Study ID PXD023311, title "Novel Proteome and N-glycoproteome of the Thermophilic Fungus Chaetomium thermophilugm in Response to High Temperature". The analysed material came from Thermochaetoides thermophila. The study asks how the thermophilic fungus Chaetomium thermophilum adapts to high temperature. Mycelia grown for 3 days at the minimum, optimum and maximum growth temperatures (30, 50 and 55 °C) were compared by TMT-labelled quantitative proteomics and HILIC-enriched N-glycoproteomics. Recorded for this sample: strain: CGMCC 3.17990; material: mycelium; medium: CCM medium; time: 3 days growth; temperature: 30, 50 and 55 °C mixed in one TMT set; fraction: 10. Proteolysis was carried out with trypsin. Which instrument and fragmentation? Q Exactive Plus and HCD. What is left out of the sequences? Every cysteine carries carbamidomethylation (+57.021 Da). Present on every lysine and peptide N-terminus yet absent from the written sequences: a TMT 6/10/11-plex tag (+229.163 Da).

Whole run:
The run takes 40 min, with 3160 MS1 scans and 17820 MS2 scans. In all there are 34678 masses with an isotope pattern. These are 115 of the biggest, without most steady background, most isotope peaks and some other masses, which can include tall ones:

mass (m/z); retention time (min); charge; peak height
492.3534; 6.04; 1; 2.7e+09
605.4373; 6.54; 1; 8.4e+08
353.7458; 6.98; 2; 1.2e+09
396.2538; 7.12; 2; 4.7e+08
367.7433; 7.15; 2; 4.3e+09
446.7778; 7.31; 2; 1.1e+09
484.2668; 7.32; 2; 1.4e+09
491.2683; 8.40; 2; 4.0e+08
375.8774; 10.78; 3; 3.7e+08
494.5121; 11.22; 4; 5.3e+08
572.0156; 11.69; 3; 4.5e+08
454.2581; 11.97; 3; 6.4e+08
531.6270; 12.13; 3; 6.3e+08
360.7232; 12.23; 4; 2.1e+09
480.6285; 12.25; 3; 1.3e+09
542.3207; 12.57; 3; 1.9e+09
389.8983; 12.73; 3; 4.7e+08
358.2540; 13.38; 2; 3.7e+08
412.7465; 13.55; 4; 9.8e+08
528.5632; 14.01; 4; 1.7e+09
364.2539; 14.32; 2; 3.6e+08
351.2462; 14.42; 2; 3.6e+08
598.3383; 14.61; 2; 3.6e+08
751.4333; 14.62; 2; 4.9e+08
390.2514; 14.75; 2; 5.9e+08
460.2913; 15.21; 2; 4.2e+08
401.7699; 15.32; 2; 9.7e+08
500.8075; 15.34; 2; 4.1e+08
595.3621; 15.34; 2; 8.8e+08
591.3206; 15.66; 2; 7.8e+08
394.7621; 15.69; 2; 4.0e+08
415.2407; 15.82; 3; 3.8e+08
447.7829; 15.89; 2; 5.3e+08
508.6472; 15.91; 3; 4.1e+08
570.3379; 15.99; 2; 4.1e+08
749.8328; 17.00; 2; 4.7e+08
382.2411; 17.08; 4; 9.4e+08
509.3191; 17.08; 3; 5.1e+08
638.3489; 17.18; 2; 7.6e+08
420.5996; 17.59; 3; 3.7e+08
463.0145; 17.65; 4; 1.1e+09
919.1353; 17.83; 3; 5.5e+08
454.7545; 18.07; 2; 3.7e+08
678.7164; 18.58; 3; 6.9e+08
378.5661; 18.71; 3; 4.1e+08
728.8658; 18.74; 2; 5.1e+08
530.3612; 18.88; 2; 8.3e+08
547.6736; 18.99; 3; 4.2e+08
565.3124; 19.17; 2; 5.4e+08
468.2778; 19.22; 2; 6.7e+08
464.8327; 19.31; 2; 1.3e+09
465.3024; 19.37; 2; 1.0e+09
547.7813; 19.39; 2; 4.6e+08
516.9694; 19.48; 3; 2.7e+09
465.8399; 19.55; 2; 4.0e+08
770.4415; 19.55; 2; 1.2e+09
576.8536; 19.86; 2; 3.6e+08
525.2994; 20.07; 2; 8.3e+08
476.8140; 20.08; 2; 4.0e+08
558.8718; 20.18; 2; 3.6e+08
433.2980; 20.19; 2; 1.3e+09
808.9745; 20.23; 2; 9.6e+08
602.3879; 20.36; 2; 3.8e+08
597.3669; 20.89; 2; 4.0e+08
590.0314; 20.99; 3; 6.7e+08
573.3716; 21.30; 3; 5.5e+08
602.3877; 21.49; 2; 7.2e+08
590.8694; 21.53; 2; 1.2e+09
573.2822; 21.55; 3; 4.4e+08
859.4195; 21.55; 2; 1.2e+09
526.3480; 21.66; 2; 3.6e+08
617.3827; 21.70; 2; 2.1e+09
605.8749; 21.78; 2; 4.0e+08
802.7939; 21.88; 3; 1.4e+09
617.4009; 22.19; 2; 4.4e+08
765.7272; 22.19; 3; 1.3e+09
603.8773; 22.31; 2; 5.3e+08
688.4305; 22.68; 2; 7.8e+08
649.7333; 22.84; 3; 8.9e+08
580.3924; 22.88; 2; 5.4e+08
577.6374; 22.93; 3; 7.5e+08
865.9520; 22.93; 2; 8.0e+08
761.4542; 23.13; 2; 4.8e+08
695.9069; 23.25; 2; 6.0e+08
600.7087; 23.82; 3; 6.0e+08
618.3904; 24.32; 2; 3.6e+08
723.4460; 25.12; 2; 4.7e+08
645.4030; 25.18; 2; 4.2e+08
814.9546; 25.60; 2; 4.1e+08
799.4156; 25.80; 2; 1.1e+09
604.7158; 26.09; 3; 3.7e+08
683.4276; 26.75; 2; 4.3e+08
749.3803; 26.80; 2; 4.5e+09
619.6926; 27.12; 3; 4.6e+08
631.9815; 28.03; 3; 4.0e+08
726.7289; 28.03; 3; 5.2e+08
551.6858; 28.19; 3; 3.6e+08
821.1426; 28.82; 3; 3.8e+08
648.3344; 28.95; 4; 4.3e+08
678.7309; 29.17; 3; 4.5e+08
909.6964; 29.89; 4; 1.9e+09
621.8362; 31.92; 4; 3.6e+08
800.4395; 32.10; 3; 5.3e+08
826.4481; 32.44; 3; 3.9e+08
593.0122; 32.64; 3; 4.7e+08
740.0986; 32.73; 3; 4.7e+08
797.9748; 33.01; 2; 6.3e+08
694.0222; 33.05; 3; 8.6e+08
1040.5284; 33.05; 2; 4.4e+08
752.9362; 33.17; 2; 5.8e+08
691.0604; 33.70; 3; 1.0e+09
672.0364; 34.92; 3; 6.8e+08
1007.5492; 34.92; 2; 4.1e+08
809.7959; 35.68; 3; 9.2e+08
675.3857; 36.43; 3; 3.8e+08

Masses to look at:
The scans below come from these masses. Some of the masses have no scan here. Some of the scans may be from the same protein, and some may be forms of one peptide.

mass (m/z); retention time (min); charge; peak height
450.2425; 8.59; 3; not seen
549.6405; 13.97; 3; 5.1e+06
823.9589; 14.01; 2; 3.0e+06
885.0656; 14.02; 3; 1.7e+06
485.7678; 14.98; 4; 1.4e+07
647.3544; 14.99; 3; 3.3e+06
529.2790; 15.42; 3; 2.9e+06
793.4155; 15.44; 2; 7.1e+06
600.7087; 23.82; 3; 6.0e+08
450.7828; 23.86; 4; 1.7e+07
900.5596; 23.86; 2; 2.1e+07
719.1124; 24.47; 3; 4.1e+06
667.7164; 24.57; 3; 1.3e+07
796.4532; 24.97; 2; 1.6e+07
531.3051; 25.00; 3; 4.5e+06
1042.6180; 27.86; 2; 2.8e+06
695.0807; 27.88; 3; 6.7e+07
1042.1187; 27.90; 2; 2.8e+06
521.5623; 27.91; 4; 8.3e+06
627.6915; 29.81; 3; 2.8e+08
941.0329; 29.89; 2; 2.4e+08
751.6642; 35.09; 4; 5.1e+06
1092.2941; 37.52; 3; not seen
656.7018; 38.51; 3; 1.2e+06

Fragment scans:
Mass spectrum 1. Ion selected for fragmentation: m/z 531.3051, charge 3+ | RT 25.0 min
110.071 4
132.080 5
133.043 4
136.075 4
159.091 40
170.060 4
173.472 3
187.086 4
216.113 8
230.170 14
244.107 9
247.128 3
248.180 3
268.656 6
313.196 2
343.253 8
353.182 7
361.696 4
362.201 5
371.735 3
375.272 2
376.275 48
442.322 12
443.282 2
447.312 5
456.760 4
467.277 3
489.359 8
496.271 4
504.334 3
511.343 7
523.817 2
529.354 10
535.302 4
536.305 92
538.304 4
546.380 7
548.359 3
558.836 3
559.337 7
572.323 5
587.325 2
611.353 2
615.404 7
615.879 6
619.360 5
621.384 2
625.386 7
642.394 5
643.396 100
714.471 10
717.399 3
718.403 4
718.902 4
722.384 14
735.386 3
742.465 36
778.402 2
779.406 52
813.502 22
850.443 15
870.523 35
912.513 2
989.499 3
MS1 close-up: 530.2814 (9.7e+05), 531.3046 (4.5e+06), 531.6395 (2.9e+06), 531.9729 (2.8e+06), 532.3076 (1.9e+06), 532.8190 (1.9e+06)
Peptide candidates:
* LVSNVAGWCK (very strong)
Source protein: Beta-glucosidase cel3A (CTHT_0046670, G0S9P9, Chaetomium thermophilum)
Peak identities: Imm-C(cam) (133.043); Imm-W (159.091); int GW-CO (216.113); tag ion (230.170); int GW (244.107); y2++ (268.656); b1+ (343.253); y3-NH3++ (353.182); y3++ (361.696); y1+ (376.275); b2+ (442.322); b3-H2O+ (511.343); b3+ (529.354); y2+ (536.305); a4+ (615.404); b4-H2O+ (625.386); b4+ (643.396); a5+ (714.471); y3+ (722.384); b5+ (742.465); y4+ (779.406); b6+ (813.502); y5+ (850.443); b7+ (870.523)

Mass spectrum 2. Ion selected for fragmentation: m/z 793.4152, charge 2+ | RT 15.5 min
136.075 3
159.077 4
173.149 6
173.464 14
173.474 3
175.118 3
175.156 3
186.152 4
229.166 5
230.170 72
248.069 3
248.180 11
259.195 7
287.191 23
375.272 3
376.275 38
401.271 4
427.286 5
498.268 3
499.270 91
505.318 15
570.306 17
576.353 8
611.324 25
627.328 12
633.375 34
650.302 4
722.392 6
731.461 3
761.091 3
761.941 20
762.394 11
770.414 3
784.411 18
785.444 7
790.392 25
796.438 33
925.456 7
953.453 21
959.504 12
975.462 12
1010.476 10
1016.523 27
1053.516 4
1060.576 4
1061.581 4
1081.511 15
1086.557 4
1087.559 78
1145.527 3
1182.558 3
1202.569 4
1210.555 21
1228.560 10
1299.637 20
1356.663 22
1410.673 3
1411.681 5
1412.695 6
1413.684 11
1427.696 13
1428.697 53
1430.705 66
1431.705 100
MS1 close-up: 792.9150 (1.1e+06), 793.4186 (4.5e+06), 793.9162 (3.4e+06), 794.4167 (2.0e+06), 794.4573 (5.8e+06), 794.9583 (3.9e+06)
Peptide candidates:
* GPDAGYYGAEK (very strong)
Source protein: Aminomethyltransferase (CTHT_0009890, G0S0G0, Chaetomium thermophilum)
Peak identities: Imm-Y (136.075); tag ion (230.170); a1+ (259.195); b1+ (287.191); y1+ (376.275); b3+ (499.270); y2+ (505.318); b4+ (570.306); y3+ (576.353); b5+ (627.328); y4+ (633.375); a6+ (762.394); p-H2O++ (784.411); b6+ (790.392); y5+ (796.438); a7+ (925.456); b7+ (953.453); y6+ (959.504); b8+ (1010.476); y7+ (1016.523); a9+ (1053.516); b9+ (1081.511); y8+ (1087.559); a10+ (1182.558); b10+ (1210.555); y10+ (1299.637)

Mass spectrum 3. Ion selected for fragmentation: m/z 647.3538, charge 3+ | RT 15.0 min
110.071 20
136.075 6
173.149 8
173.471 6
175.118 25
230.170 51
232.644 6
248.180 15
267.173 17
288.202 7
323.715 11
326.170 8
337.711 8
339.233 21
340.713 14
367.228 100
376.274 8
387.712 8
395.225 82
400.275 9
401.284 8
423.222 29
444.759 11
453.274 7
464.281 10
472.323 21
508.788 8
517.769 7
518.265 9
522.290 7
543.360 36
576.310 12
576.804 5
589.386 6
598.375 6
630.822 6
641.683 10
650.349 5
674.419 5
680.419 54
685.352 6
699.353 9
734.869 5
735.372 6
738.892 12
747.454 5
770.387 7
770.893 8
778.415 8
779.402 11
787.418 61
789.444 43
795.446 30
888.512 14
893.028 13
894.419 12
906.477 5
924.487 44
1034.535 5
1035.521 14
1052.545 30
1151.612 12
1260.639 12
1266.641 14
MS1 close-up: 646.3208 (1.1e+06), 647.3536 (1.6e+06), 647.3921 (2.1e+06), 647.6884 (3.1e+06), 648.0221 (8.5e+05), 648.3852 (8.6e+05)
Peptide candidates:
* HPPIDVQEDHAALIR (very strong)
Source protein: Beta-glucosidase cel3A (CTHT_0046670, G0S9P9, Chaetomium thermophilum)
Peak identities: Imm-H (110.071); y1+ (175.118); tag ion (230.170); b2++ (232.644); y2+ (288.202); int PID (326.170); b4++ (337.711); a1+ (339.233); y6++ (340.713); b1+ (367.228); b5++ (395.225); y3+ (401.284); int PPID (423.222); b6++ (444.759); b2+ (464.281); y4+ (472.323); b7++ (508.788); y9-H2O++ (517.769); y9-NH3++ (518.265); int PPIDV (522.290); y5+ (543.360); y10++ (576.310); b9++ (630.822); p-NH3+++ (641.683); int PPIDVQ (650.349); b4+ (674.419); y6+ (680.419); b10++ (699.353); b11++ (734.869); b11++ 13C (735.372); y13++ (738.892); b12++ (770.387); b12++ 13C (770.893); y7-NH3+ (778.415); y14++ (787.418); b5+ (789.444); y7+ (795.446); b6+ (888.512); y8-H2O+ (906.477); y8+ (924.487); y9-H2O+ (1034.535); y9-NH3+ (1035.521); y9+ (1052.545); y10+ (1151.612); b9+ (1260.639); y11+ (1266.641)

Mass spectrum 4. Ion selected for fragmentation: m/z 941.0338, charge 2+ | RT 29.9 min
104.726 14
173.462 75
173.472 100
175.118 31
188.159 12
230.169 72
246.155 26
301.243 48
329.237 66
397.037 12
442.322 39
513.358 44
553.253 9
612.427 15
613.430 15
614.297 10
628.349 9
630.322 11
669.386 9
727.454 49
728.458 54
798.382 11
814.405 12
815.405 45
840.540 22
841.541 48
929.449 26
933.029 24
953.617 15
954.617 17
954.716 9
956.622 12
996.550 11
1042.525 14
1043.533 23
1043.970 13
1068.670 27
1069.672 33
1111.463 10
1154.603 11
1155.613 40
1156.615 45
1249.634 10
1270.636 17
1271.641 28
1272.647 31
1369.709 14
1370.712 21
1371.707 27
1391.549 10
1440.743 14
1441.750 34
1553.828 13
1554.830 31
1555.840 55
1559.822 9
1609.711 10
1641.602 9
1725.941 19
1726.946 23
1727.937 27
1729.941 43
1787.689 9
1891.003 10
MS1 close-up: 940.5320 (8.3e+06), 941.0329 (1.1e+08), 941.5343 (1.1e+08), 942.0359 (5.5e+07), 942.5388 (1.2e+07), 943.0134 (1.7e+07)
Peptide candidates:
* VLAVDLLNPSPASEAR (very strong)
Source protein: Ribosomal protein s27-like protein (CTHT_0014630, G0S1S4, Chaetomium thermophilum)
Peak identities: y1+ (175.118); tag ion (230.169); y2+ (246.155); a1+ (301.243); b1+ (329.237); b2+ (442.322); b3+ (513.358); b4+ (612.427); y6+ (630.322); b5+ (727.454); y8+ (814.405); b6+ (840.540); b7+ (953.617); b7+ 13C (954.617); y11+ (1154.603)

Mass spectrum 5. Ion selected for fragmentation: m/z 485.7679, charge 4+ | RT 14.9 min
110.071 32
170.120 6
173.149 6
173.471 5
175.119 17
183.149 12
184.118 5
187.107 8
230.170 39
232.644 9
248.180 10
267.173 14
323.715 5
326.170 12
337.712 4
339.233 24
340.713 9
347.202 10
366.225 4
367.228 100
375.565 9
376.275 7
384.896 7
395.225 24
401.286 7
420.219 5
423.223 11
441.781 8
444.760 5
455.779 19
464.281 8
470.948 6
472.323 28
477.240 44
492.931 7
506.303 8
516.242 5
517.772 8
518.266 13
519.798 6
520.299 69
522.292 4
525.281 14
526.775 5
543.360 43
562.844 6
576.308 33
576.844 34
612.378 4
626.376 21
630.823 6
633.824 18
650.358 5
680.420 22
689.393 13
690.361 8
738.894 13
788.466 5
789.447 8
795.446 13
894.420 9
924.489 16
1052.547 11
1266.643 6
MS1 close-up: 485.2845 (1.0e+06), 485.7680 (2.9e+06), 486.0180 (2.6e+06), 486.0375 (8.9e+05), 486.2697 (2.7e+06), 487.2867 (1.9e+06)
Same neutral mass as scan 3, in a different charge state and at about the same time. Shared peaks include scan 3's y6+, y6++, y7+, y8+, y9+, y10++, y11+ and y13++.
Peptide candidates:
* HPPIDVQEDHAALIR (very strong)
Source protein: Beta-glucosidase cel3A (CTHT_0046670, G0S9P9, Chaetomium thermophilum)
Peak identities: Imm-H (110.071); y1+ (175.119); b1++ (184.118); tag ion (230.170); b2++ (232.644); int PID (326.170); b4++ (337.712); a1+ (339.233); y6++ (340.713); b1+ (367.228); b5++ (395.225); y3+ (401.286); int PPID (423.223); b6++ (444.760); b2+ (464.281); y4+ (472.323); y13+++ (492.931); y9-H2O++ (517.772); y9-NH3++ (518.266); int PPIDV (522.292); y14+++ (525.281); y9++ (526.775); y5+ (543.360); y10++ (576.308); b9++ (630.823); y11++ (633.824); y6+ (680.420); y12++ (690.361); y13++ (738.894); b5+ (789.447); y7+ (795.446); y8+ (924.489); y9+ (1052.547); y11+ (1266.643)

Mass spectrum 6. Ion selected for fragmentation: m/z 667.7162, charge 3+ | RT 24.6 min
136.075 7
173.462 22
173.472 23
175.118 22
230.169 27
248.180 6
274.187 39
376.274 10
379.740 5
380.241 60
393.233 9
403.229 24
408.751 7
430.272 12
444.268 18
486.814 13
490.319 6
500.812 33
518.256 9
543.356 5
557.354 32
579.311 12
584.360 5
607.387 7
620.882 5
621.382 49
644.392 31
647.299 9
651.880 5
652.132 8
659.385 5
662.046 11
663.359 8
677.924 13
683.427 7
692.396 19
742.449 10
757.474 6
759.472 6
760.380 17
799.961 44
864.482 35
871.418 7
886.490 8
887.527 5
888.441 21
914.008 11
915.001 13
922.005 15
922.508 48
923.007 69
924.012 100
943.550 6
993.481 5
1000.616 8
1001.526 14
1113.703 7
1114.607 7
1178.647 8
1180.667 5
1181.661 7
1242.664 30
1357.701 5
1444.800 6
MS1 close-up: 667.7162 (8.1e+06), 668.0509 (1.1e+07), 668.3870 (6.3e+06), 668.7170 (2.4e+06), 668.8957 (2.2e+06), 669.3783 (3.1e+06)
Peptide candidates:
* GKDGALLQLEDEVR (very strong)
Source protein: Nudix hydrolase domain-containing protein (CTHT_0074180, G0SI19, Chaetomium thermophilum)
Peak identities: y1+ (175.118); tag ion (230.169); y2+ (274.187); b3++ (380.241); y3+ (403.229); b4++ (408.751); b5++ (444.268); b6++ (500.812); y4+ (518.256); b7++ (557.354); b8++ (621.382); y5+ (647.299); p-NH3+++ (662.046); b9++ (677.924); b10++ (742.449); b3+ (759.472); y6+ (760.380); b11++ (799.961); b12++ (864.482); y7-NH3+ (871.418); b5+ (887.527); y7+ (888.441); b13++ (914.008); b6+ (1000.616); y8+ (1001.526); b7+ (1113.703); y9+ (1114.607); y11+ (1242.664); y12+ (1357.701)

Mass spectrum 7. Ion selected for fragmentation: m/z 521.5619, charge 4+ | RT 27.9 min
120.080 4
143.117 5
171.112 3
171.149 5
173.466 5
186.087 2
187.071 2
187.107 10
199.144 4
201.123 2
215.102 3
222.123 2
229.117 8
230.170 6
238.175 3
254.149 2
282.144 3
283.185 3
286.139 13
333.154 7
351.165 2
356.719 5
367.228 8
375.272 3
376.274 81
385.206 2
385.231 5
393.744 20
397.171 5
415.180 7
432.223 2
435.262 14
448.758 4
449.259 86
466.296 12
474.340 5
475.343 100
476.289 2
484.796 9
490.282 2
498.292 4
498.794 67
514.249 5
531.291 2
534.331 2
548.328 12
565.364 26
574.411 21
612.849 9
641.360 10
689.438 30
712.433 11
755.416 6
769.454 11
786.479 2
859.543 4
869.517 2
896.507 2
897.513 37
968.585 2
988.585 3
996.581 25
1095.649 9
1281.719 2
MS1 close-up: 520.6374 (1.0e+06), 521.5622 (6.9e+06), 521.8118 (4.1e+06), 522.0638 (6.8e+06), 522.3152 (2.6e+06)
Peptide candidates:
* HVVFGQVVEGLDVVK (very strong)
Source protein: Peptidyl-prolyl cis-trans isomerase (CTHT_0058210, G0SCS0, Chaetomium thermophilum)
Peak identities: Imm-F (120.080); int GL-CO (143.117); int GL (171.112); int VV-CO (171.149); int GQ (186.087); int EG (187.071); int DV-CO (187.107); int VV (199.144); int VE-CO (201.123); int DV (215.102); int VE (229.117); tag ion (230.170); y2++ (238.175); b3++ (283.185); int VEG (286.139); int FGQ (333.154); b4++ (356.719); b1+ (367.228); y1+ (376.274); int VVEG (385.206); b5++ (385.231); int EGLD (415.180); int VFGQ (432.223); b6++ (449.259); b2+ (466.296); y2+ (475.343); b7-NH3++ (490.282); b7++ (498.794); b8++ (548.328); b3+ (565.364); y3+ (574.411); b9++ (612.849); b10++ (641.360); y4+ (689.438); b4+ (712.433); b12++ (755.416); b5+ (769.454); y6+ (859.543); a6+ (869.517); b6+ (897.513); a7+ (968.585); y7+ (988.585); b7+ (996.581); b8+ (1095.649); b10+ (1281.719)

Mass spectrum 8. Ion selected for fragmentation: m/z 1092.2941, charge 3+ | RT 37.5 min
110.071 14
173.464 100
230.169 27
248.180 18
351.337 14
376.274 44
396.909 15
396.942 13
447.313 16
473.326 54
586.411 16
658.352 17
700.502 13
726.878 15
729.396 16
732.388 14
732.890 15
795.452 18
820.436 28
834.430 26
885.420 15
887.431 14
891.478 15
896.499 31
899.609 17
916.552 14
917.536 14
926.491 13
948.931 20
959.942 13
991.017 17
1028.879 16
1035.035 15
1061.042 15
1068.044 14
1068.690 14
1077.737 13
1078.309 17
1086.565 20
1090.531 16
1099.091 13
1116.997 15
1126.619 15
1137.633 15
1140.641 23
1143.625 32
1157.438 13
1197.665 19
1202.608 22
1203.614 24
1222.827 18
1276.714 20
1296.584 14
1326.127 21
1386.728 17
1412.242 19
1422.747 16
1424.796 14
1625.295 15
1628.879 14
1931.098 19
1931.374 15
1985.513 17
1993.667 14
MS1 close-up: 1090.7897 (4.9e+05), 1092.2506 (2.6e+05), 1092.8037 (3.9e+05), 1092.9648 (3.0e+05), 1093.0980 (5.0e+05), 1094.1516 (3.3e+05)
Peptide candidates:
* EEQLSESGLIALQGPEAAPILSLLLPK (strong)
Source protein: Aminomethyltransferase (CTHT_0009890, G0S0G0, Chaetomium thermophilum)
Peak identities: tag ion (230.169); y1+ (376.274); y2+ (473.326); y3+ (586.411); b4+ (729.396); y6+ (899.609); b9+ (1202.608); b9+ 13C (1203.614); y9+ (1222.827); b11+ (1386.728)

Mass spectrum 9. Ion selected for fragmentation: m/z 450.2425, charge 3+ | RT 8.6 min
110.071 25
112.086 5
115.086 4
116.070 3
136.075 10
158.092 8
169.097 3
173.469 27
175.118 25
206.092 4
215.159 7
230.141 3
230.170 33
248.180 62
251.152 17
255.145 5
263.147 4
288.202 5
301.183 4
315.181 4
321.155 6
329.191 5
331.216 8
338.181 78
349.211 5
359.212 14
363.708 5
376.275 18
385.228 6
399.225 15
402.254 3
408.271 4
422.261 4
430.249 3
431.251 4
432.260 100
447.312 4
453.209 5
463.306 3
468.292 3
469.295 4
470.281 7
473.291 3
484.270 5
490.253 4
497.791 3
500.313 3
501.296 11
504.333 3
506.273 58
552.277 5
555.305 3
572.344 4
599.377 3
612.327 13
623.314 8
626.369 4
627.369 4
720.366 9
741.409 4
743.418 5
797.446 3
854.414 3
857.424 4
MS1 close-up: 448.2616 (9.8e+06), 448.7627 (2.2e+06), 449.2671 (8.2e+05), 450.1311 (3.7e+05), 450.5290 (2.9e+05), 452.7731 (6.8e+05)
Peptide candidates:
* RDQPAVDYR (very strong)
Source protein: SANT SWI3, ADA2, N-coR and TFIIIB'' DNA-binding domain-containing protein (CTHT_0072500, G0SFX6, Chaetomium thermophilum)
Peak identities: Imm-R-NH3 (112.086); Imm-Y (136.075); y1-NH3+ (158.092); y1+ (175.118); tag ion (230.170); b2++ (251.152); b3++ (315.181); y2-NH3+ (321.155); y2+ (338.181); b4++ (363.708); b5++ (399.225); y3+ (453.209); b2-NH3+ (484.270); b2+ (501.296); b7++ (506.273); y4+ (552.277); b3-NH3+ (612.327); y5+ (623.314); y6+ (720.366); b5+ (797.446)

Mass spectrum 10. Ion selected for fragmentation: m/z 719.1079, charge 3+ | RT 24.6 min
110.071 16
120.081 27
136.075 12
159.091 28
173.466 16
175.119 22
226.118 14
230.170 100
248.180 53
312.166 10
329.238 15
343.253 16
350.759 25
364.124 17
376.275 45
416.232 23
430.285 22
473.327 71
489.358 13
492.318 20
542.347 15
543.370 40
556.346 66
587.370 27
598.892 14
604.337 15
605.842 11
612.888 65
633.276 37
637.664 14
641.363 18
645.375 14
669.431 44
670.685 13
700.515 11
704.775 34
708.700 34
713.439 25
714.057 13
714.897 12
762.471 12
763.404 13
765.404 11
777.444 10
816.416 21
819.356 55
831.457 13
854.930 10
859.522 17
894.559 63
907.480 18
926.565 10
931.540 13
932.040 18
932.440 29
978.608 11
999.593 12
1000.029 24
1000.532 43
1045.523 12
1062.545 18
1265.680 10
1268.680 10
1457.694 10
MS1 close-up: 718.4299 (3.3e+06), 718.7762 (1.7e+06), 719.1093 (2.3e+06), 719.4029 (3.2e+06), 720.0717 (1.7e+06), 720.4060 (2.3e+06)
Peptide candidates: unassigned

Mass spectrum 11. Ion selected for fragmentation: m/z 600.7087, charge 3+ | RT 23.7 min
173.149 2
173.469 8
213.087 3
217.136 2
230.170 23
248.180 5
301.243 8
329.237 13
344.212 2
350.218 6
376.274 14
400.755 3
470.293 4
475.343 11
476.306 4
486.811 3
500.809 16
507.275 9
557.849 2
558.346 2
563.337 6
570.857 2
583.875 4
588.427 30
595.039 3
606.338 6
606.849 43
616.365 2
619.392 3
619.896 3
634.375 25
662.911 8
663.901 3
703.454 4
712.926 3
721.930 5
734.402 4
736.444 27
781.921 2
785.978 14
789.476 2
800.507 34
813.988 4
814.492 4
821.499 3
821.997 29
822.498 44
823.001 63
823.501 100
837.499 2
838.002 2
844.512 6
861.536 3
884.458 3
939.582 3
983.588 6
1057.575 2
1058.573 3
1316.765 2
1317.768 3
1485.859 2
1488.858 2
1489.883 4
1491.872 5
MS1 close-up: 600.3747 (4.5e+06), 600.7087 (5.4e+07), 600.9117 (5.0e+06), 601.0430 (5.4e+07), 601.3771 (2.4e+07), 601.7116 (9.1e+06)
Peptide candidates:
* VFSAPIRPDIVK (very strong)
Source protein: 60S ribosomal protein L4-like protein (CTHT_0061540, G0SFC3, Chaetomium thermophilum)
Peak identities: int PD (213.087); tag ion (230.170); a1+ (301.243); b1+ (329.237); y1+ (376.274); y5++ (400.755); y6-NH3++ (470.293); y2+ (475.343); b2+ (476.306); b7++ (500.809); b3+ (563.337); y8++ (583.875); y3+ (588.427); p-NH3+++ (595.039); b9++ (606.849); b4-H2O+ (616.365); y9++ (619.392); y9++ 13C (619.896); b4+ (634.375); y10++ (662.911); y4+ (703.454); b11++ (712.926); y11++ (736.444); y5+ (800.507); b6+ (844.512); y6-NH3+ (939.582); b7-NH3+ (983.588)

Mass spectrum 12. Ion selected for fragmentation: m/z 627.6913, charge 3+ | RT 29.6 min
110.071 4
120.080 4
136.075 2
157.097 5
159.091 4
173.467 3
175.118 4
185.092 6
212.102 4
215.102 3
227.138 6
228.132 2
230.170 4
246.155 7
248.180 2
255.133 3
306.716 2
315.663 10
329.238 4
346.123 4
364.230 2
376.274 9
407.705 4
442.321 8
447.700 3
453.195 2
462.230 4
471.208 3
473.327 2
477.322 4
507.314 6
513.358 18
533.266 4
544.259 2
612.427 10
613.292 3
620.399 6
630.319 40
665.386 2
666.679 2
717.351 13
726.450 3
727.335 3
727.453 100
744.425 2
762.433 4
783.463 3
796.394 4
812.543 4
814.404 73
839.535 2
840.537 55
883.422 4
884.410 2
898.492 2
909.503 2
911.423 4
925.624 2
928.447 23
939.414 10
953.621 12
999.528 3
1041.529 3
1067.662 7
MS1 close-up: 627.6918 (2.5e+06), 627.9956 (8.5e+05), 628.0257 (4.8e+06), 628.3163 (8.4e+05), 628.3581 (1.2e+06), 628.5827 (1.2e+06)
The same neutral mass as scan 4, at another charge and at about the same time. Recurring here: that scan's b4+, b5+, b6+, b7+, y1+, y2+, y6+ and y8+.
Peptide candidates:
* VLAVDLLNPSPASEAR (very strong)
Source protein: Ribosomal protein s27-like protein (CTHT_0014630, G0S1S4, Chaetomium thermophilum)
Peak identities: int PS-CO (157.097); y1+ (175.118); int PS (185.092); int NP (212.102); int VD (215.102); int LN (228.132); tag ion (230.170); y2+ (246.155); y6++ (315.663); b1+ (329.238); y8++ (407.705); b2+ (442.321); y4+ (462.230); b3+ (513.358); y5+ (533.266); b4+ (612.427); y6-NH3+ (613.292); y6+ (630.319); y7+ (717.351); b5+ (727.453); y8-H2O+ (796.394); a6+ (812.543); y8+ (814.404); b6+ (840.537); y9-NH3+ (911.423); a7+ (925.624); y9+ (928.447); b7+ (953.621); y10+ (1041.529); b8+ (1067.662)

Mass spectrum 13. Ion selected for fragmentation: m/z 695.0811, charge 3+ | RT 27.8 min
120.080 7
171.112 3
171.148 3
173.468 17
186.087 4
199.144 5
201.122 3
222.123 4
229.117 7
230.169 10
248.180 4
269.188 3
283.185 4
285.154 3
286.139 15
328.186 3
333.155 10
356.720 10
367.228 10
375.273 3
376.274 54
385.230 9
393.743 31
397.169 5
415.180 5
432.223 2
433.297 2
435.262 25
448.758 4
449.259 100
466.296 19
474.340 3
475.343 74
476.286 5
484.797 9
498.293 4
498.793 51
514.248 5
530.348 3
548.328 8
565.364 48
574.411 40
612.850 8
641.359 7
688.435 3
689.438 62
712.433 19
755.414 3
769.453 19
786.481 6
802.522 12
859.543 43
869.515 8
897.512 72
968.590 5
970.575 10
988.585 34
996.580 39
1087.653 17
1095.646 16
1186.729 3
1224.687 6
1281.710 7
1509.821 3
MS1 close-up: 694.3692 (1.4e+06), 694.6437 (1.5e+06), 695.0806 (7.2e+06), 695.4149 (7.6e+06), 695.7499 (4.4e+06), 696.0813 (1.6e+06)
Same neutral mass as scan 7, at another charge and at about the same time. Recurring here: that scan's b10++, b12++, y1+, y2+, y3+, y4+, y6+ and y7+.
Peptide candidates:
* HVVFGQVVEGLDVVK (very strong)
Source protein: Peptidyl-prolyl cis-trans isomerase (CTHT_0058210, G0SCS0, Chaetomium thermophilum)
Peak identities: Imm-F (120.080); int GL (171.112); int VV-CO (171.148); int GQ (186.087); int VV (199.144); int VE-CO (201.122); int VE (229.117); tag ion (230.169); b3++ (283.185); int GQV (285.154); int VEG (286.139); int VVE (328.186); int FGQ (333.155); b4++ (356.720); b1+ (367.228); y1+ (376.274); b5++ (385.230); int EGLD (415.180); int VFGQ (432.223); b6++ (449.259); b2+ (466.296); y2+ (475.343); b7++ (498.793); b8++ (548.328); b3+ (565.364); y3+ (574.411); b9++ (612.850); b10++ (641.359); y4+ (689.438); b4+ (712.433); b12++ (755.414); b5+ (769.453); y5+ (802.522); y6+ (859.543); a6+ (869.515); b6+ (897.512); a7+ (968.590); y7-H2O+ (970.575); y7+ (988.585); b7+ (996.580); y8+ (1087.653); b8+ (1095.646); y9+ (1186.729); b9+ (1224.687); b10+ (1281.710); b12+ (1509.821)

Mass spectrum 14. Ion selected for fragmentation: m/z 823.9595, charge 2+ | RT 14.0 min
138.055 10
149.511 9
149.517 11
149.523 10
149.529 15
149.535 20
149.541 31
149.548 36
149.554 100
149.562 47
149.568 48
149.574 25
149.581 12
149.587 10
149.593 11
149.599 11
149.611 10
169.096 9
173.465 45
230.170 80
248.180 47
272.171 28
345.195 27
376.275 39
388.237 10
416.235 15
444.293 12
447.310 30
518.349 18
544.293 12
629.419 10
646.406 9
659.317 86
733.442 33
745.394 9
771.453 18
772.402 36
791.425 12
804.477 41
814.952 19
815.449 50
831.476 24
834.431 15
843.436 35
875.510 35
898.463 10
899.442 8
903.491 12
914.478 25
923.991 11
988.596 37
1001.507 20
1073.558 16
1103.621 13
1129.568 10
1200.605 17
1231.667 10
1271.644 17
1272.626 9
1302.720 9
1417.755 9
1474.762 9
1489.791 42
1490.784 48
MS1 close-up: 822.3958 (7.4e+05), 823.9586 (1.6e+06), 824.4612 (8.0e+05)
Peptide candidates:
* DAQDIAASQAAK (very strong)
Source protein: Cytokinesis protein sepa-like protein (CTHT_0028150, G0S7H4, Chaetomium thermophilum)
Peak identities: tag ion (230.170); b1+ (345.195); y1+ (376.275); a2+ (388.237); b2+ (416.235); y2+ (447.310); y3+ (518.349); b3+ (544.293); y4+ (646.406); b4+ (659.317); y5+ (733.442); b5+ (772.402); y6+ (804.477); p-H2O++ (814.952); p-NH3++ (815.449); b6+ (843.436); y7+ (875.510); b7+ (914.478); y8+ (988.596); b8+ (1001.507); y9+ (1103.621); b9+ (1129.568); b10+ (1200.605); y10+ (1231.667); b11+ (1271.644); y11+ (1302.720)

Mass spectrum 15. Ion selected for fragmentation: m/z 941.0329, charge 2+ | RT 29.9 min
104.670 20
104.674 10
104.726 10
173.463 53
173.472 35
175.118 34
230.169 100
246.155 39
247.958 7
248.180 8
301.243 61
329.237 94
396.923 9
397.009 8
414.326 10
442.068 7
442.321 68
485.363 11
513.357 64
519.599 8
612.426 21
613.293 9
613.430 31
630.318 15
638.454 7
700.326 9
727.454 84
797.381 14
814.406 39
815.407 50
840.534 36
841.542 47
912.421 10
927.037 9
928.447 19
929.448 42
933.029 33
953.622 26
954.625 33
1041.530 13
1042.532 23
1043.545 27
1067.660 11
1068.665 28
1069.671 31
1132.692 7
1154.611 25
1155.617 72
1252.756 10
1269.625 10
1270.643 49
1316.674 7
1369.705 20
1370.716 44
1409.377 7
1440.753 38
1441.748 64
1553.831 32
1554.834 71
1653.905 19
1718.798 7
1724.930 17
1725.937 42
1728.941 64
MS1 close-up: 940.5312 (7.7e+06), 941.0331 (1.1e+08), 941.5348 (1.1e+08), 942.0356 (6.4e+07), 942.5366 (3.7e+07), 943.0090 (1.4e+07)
The same neutral mass as scan 12, in a different charge state and at about the same time. Shared peaks include that scan's b7+, b8+, y1+, y2+, y6+, y8+, y9+ and y10+.
Peptide candidates:
* VLAVDLLNPSPASEAR (very strong)
Source protein: Ribosomal protein s27-like protein (CTHT_0014630, G0S1S4, Chaetomium thermophilum)
Peak identities: y1+ (175.118); tag ion (230.169); y2+ (246.155); a1+ (301.243); b1+ (329.237); a2+ (414.326); b2+ (442.321); a3+ (485.363); b3+ (513.357); b4+ (612.426); y6-NH3+ (613.293); y6+ (630.318); y7-NH3+ (700.326); b5+ (727.454); y8-NH3+ (797.381); y8+ (814.406); b6+ (840.534); y9+ (928.447); b7+ (953.622); y10+ (1041.530); b8+ (1067.660); y11+ (1154.611); y12+ (1269.625)

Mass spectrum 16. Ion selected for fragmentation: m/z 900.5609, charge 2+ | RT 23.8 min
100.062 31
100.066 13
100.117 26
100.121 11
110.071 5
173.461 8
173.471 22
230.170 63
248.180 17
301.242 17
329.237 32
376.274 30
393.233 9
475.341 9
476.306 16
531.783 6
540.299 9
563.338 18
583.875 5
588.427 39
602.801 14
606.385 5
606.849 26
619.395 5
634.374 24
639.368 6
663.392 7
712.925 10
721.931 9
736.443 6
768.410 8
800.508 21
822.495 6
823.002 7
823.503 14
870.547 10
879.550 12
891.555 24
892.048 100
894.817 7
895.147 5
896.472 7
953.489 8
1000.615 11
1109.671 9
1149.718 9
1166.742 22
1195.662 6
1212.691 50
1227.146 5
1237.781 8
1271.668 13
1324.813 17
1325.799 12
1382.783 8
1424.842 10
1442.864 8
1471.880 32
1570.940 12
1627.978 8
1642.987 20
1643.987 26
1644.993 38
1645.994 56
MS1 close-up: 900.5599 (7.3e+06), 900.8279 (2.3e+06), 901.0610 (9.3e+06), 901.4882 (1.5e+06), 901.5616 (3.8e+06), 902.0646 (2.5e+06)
Same neutral mass as scan 11, in a different charge state and at about the same time. Shared peaks include scan 11's b11++, y1+, y2+, y3+, y5+, y8++, y9++ and y11++.
Peptide candidates:
* VFSAPIRPDIVK (very strong)
Source protein: 60S ribosomal protein L4-like protein (CTHT_0061540, G0SFC3, Chaetomium thermophilum)
Peak identities: tag ion (230.170); a1+ (301.242); b1+ (329.237); y1+ (376.274); y2+ (475.341); b2+ (476.306); b3+ (563.338); y8++ (583.875); y3+ (588.427); b9++ (606.849); y9++ (619.395); b4+ (634.374); b10++ (663.392); b11++ (712.925); y11++ (736.443); y5+ (800.508); p-H2O++ (891.555); p-NH3++ (892.048); b7+ (1000.615); y8-NH3+ (1149.718); y8+ (1166.742); b9-NH3+ (1195.662); b9+ (1212.691); y9+ (1237.781); y10+ (1324.813); b11+ (1424.842); y11+ (1471.880)

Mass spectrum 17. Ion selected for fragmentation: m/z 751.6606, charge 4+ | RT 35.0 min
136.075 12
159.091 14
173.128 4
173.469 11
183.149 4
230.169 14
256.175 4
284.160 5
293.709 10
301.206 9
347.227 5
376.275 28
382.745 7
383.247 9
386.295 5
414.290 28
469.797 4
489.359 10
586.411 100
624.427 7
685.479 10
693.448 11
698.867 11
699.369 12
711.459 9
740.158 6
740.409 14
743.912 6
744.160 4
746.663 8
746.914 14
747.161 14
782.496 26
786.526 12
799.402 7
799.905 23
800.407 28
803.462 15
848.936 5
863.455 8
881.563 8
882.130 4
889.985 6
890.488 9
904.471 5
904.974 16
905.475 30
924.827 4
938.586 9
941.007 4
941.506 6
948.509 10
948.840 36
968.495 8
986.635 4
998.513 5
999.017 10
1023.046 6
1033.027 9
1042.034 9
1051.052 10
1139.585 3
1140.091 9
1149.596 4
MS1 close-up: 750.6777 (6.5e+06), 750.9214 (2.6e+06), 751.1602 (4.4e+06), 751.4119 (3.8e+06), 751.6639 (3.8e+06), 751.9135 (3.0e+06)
Peptide candidates: not identified

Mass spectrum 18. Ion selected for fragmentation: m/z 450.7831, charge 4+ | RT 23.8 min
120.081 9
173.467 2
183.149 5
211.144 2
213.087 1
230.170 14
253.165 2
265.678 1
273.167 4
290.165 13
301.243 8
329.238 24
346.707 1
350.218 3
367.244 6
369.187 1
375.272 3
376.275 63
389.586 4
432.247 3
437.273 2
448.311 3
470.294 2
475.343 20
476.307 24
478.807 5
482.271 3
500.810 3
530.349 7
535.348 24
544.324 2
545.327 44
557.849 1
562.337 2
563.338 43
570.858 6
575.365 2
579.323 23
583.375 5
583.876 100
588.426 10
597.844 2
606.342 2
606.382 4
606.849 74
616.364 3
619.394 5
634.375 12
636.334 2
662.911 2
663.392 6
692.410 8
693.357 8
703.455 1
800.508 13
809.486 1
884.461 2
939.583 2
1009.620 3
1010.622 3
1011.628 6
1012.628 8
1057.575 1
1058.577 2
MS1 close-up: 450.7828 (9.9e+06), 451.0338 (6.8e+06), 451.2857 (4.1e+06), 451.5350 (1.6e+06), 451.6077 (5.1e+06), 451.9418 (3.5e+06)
Same neutral mass as scan 11, in a different charge state and at about the same time. The peaks in common include that scan's y1+, y2+, y3+, y4+, y5+, y8++, y9++ and y10++.
Peptide candidates:
* VFSAPIRPDIVK (very strong)
Source protein: 60S ribosomal protein L4-like protein (CTHT_0061540, G0SFC3, Chaetomium thermophilum)
Peak identities: Imm-F (120.081); int PI-CO (183.149); int PI (211.144); int PD (213.087); tag ion (230.170); a1+ (301.243); b1+ (329.238); int PIR (367.244); int RPD (369.187); y1+ (376.275); y8+++ (389.586); a2+ (448.311); y6-NH3++ (470.294); y2+ (475.343); b2+ (476.307); y6++ (478.807); int IRPD (482.271); b7++ (500.810); y7++ (535.348); b3-H2O+ (545.327); b3+ (563.338); y8-NH3++ (575.365); int PIRPD (579.323); y8++ (583.876); y3+ (588.426); b9-H2O++ (597.844); a4+ (606.382); b9++ (606.849); b4-H2O+ (616.364); y9++ (619.394); b4+ (634.375); y10++ (662.911); b10++ (663.392); int PIRPDI (692.410); y4+ (703.455); y5+ (800.508); y6-NH3+ (939.583)

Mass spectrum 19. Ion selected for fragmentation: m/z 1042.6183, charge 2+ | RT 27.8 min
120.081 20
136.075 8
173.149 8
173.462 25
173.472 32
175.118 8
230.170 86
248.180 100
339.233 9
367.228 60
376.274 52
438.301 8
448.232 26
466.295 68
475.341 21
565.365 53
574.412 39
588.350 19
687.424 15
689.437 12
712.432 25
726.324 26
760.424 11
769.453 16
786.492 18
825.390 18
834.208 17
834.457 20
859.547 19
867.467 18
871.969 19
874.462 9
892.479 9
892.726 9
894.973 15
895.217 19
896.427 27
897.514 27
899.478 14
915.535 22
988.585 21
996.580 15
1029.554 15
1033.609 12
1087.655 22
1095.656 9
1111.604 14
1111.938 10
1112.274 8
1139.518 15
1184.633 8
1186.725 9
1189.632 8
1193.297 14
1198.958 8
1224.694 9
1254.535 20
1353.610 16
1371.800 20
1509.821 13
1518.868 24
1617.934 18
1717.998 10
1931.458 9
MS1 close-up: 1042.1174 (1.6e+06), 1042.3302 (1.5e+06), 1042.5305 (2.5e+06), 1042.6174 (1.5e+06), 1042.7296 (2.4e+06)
Peptide candidates:
* HVVFGQVVEGLDVVK as its M+1 isotope (very strong)
Source protein: Peptidyl-prolyl cis-trans isomerase (CTHT_0058210, G0SCS0, Chaetomium thermophilum)
Peak identities: Imm-F (120.081); tag ion (230.170); a1+ (339.233); b1+ (367.228); y1+ (376.274); a2+ (438.301); b2+ (466.295); y2+ (475.341); b3+ (565.365); y3+ (574.412); y4+ (689.437); b4+ (712.432); b5+ (769.453); y6+ (859.547); b6+ (897.514); y7+ (988.585); b7+ (996.580); p-NH3++ (1033.609); y8+ (1087.655); b8+ (1095.656); y9+ (1186.725); b9+ (1224.694); y11+ (1371.800); b12+ (1509.821); y12+ (1518.868); y13+ (1617.934)

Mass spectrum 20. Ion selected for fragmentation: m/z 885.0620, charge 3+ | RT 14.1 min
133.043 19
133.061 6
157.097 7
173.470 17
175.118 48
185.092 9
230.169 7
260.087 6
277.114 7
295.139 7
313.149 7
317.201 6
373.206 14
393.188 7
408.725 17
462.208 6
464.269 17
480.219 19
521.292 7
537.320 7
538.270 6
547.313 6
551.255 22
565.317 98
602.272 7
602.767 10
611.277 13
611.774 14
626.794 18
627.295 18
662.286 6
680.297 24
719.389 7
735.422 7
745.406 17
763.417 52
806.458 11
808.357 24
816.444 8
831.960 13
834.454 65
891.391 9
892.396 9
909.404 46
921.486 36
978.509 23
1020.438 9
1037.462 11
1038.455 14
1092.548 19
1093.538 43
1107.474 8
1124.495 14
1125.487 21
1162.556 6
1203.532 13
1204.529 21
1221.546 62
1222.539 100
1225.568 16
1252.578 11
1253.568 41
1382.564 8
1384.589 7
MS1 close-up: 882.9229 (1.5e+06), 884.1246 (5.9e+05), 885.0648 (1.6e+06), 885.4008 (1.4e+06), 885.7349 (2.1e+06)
Peptide candidates: unidentified

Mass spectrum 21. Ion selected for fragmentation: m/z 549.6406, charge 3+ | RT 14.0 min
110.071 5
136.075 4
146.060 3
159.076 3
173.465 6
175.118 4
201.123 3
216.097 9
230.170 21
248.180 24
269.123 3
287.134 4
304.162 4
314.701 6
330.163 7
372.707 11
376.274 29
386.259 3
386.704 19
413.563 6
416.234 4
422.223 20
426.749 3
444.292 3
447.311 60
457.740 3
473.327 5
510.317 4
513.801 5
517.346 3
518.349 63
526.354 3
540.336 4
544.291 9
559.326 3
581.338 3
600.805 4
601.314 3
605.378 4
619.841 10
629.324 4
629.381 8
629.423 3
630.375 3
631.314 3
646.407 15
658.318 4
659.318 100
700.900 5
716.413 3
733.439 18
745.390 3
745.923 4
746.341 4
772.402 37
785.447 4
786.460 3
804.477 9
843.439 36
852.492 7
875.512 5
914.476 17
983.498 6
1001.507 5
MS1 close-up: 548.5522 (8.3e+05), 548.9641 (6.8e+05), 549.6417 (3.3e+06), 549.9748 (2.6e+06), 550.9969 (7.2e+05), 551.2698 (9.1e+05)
The same neutral mass as scan 14, in a different charge state and at about the same time. Recurring here: that scan's b8+, y1+, y2+, y3+, y4+, y5+, y6+ and y7+.
Peptide candidates:
* DAQDIAASQAAK (very strong)
Source protein: Cytokinesis protein sepa-like protein (CTHT_0028150, G0S7H4, Chaetomium thermophilum)
Peak identities: int AS (159.076); int SQ (216.097); tag ion (230.170); int ASQ-H2O (269.123); int ASQ (287.134); y1+ (376.274); b2+ (416.234); y2+ (447.311); y3+ (518.349); b3+ (544.291); y4-NH3+ (629.381); y4+ (646.407); b4+ (659.318); y5-NH3+ (716.413); y5+ (733.439); b5+ (772.402); y6-H2O+ (786.460); y6+ (804.477); b6+ (843.439); y7+ (875.512); b7+ (914.476); b8-H2O+ (983.498); b8+ (1001.507)

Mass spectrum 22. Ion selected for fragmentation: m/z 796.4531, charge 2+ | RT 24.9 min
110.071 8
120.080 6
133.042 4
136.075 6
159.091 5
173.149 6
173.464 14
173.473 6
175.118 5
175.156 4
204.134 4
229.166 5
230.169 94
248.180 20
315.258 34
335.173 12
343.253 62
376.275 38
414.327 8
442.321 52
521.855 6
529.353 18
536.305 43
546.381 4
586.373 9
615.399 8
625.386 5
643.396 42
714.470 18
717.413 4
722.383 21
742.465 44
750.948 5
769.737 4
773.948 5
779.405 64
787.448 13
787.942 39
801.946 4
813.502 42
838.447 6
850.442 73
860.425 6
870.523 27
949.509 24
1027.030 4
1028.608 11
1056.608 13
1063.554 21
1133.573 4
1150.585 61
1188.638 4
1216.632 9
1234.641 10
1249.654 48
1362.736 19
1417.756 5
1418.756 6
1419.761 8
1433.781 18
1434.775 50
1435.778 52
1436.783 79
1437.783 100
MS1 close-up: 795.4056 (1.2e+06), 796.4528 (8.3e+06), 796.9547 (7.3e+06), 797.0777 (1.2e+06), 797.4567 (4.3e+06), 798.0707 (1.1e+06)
The same neutral mass as scan 1, in a different charge state and at about the same time. The peaks in common include that scan's b5+, b6+, b7+, y1+, y2+, y3+, y4+ and y5+.
Peptide candidates:
* LVSNVAGWCK (very strong)
Source protein: Beta-glucosidase cel3A (CTHT_0046670, G0S9P9, Chaetomium thermophilum)
Peak identities: Imm-C(cam) (133.042); Imm-W (159.091); tag ion (230.169); a1+ (315.258); b1+ (343.253); y1+ (376.275); a2+ (414.327); b2+ (442.321); b3+ (529.353); y2+ (536.305); a4+ (615.399); b4-H2O+ (625.386); b4+ (643.396); a5+ (714.470); y3+ (722.383); b5+ (742.465); y4+ (779.405); p-H2O++ (787.448); p-NH3++ (787.942); b6+ (813.502); y5+ (850.442); b7+ (870.523); y6+ (949.509); a8+ (1028.608); b8+ (1056.608); y7+ (1063.554); y8+ (1150.585); a9+ (1188.638); b9+ (1216.632); y9+ (1249.654)

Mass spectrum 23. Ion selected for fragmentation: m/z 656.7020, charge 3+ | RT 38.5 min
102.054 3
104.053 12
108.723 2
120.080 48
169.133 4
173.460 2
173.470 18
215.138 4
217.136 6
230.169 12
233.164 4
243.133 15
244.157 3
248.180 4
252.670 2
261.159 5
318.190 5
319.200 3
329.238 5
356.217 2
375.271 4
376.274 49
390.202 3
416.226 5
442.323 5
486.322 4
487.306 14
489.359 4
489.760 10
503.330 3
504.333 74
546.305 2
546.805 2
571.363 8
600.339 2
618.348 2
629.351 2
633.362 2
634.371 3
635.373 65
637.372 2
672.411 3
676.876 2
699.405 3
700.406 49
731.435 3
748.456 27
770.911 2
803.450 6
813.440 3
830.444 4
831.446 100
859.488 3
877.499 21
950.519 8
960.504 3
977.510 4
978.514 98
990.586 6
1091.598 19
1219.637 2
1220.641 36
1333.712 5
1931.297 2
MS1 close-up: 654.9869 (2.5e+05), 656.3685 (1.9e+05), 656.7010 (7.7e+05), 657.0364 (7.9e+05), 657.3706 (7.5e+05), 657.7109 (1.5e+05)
Peptide candidates:
* VIEEMFLELMQK (very strong)
Source protein: Cytokinesis protein sepa-like protein (CTHT_0028150, G0S7H4, Chaetomium thermophilum)
Peak identities: Imm-E (102.054); Imm-M (104.053); Imm-F (120.080); int IE-CO (215.138); tag ion (230.169); int FL-CO (233.164); int IE (243.133); y2-NH3++ (244.157); y2++ (252.670); int FL (261.159); y3++ (318.190); b1+ (329.238); int LEL (356.217); y1+ (376.274); int FLE (390.202); b2+ (442.323); y2-H2O+ (486.322); y2-NH3+ (487.306); y2+ (504.333); b3+ (571.363); y3-NH3+ (618.348); y3+ (635.373); a4+ (672.411); b4+ (700.406); y4-NH3+ (731.435); y4+ (748.456); a5+ (803.450); b5-H2O+ (813.440); b5+ (831.446); y5-H2O+ (859.488); y5+ (877.499); a6+ (950.519); b6-H2O+ (960.504); b6+ (978.514); y6+ (990.586); b7+ (1091.598); b8+ (1220.641); b9+ (1333.712)

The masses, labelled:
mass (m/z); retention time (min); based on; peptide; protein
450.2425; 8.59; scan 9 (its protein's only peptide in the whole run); RDQPAVDYR; SANT SWI3, ADA2, N-coR and TFIIIB'' DNA-binding domain-containing protein (G0SFX6) (rests on one peptide)
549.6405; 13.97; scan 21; DAQDIAASQAAK; Cytokinesis protein sepa-like protein (G0S7H4)
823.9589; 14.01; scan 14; DAQDIAASQAAK; Cytokinesis protein sepa-like protein (G0S7H4)
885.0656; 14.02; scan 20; unassigned; -
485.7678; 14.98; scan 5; HPPIDVQEDHAALIR; Beta-glucosidase cel3A (G0S9P9)
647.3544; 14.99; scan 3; HPPIDVQEDHAALIR; Beta-glucosidase cel3A (G0S9P9)
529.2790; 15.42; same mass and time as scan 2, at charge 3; GPDAGYYGAEK; Aminomethyltransferase (G0S0G0)
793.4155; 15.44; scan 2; GPDAGYYGAEK; Aminomethyltransferase (G0S0G0)
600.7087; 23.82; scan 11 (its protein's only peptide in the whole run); VFSAPIRPDIVK; 60S ribosomal protein L4-like protein (G0SFC3) (rests on one peptide)
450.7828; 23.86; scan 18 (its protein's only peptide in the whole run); VFSAPIRPDIVK; 60S ribosomal protein L4-like protein (G0SFC3) (rests on one peptide)
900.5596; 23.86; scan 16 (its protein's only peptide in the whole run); VFSAPIRPDIVK; 60S ribosomal protein L4-like protein (G0SFC3) (rests on one peptide)
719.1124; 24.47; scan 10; unassigned; -
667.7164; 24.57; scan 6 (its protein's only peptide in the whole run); GKDGALLQLEDEVR; Nudix hydrolase domain-containing protein (G0SI19) (rests on one peptide)
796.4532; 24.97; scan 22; LVSNVAGWCK; Beta-glucosidase cel3A (G0S9P9)
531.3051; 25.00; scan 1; LVSNVAGWCK; Beta-glucosidase cel3A (G0S9P9)
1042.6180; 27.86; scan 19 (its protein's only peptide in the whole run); HVVFGQVVEGLDVVK as its M+1 isotope; Peptidyl-prolyl cis-trans isomerase (G0SCS0) (rests on one peptide)
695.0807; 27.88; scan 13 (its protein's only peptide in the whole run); HVVFGQVVEGLDVVK; Peptidyl-prolyl cis-trans isomerase (G0SCS0) (rests on one peptide)
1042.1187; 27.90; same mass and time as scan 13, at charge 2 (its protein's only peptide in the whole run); HVVFGQVVEGLDVVK; Peptidyl-prolyl cis-trans isomerase (G0SCS0) (rests on one peptide)
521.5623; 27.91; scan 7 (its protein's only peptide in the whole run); HVVFGQVVEGLDVVK; Peptidyl-prolyl cis-trans isomerase (G0SCS0) (rests on one peptide)
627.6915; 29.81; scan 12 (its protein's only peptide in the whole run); VLAVDLLNPSPASEAR; Ribosomal protein s27-like protein (G0S1S4) (rests on one peptide)
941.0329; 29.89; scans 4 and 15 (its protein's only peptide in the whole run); VLAVDLLNPSPASEAR; Ribosomal protein s27-like protein (G0S1S4) (rests on one peptide)
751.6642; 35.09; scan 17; unassigned; -
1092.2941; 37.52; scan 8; EEQLSESGLIALQGPEAAPILSLLLPK; Aminomethyltransferase (G0S0G0)
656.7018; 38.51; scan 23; VIEEMFLELMQK; Cytokinesis protein sepa-like protein (G0S7H4)

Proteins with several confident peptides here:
- Scans 1, 3, 5 and 22: 2 peptides of Beta-glucosidase cel3A (CTHT_0046670, G0S9P9, Chaetomium thermophilum). These scans cover residues 402-416 and 554-563 of its 827 residues.
- Scans 2 and 8: 2 peptides of Aminomethyltransferase (CTHT_0009890, G0S0G0, Chaetomium thermophilum). These scans cover residues 228-254 and 367-377 of its 481 residues.
- Scans 14, 21 and 23: 2 peptides of Cytokinesis protein sepa-like protein (CTHT_0028150, G0S7H4, Chaetomium thermophilum). These scans cover residues 271-282 and 786-797 of its 1865 residues.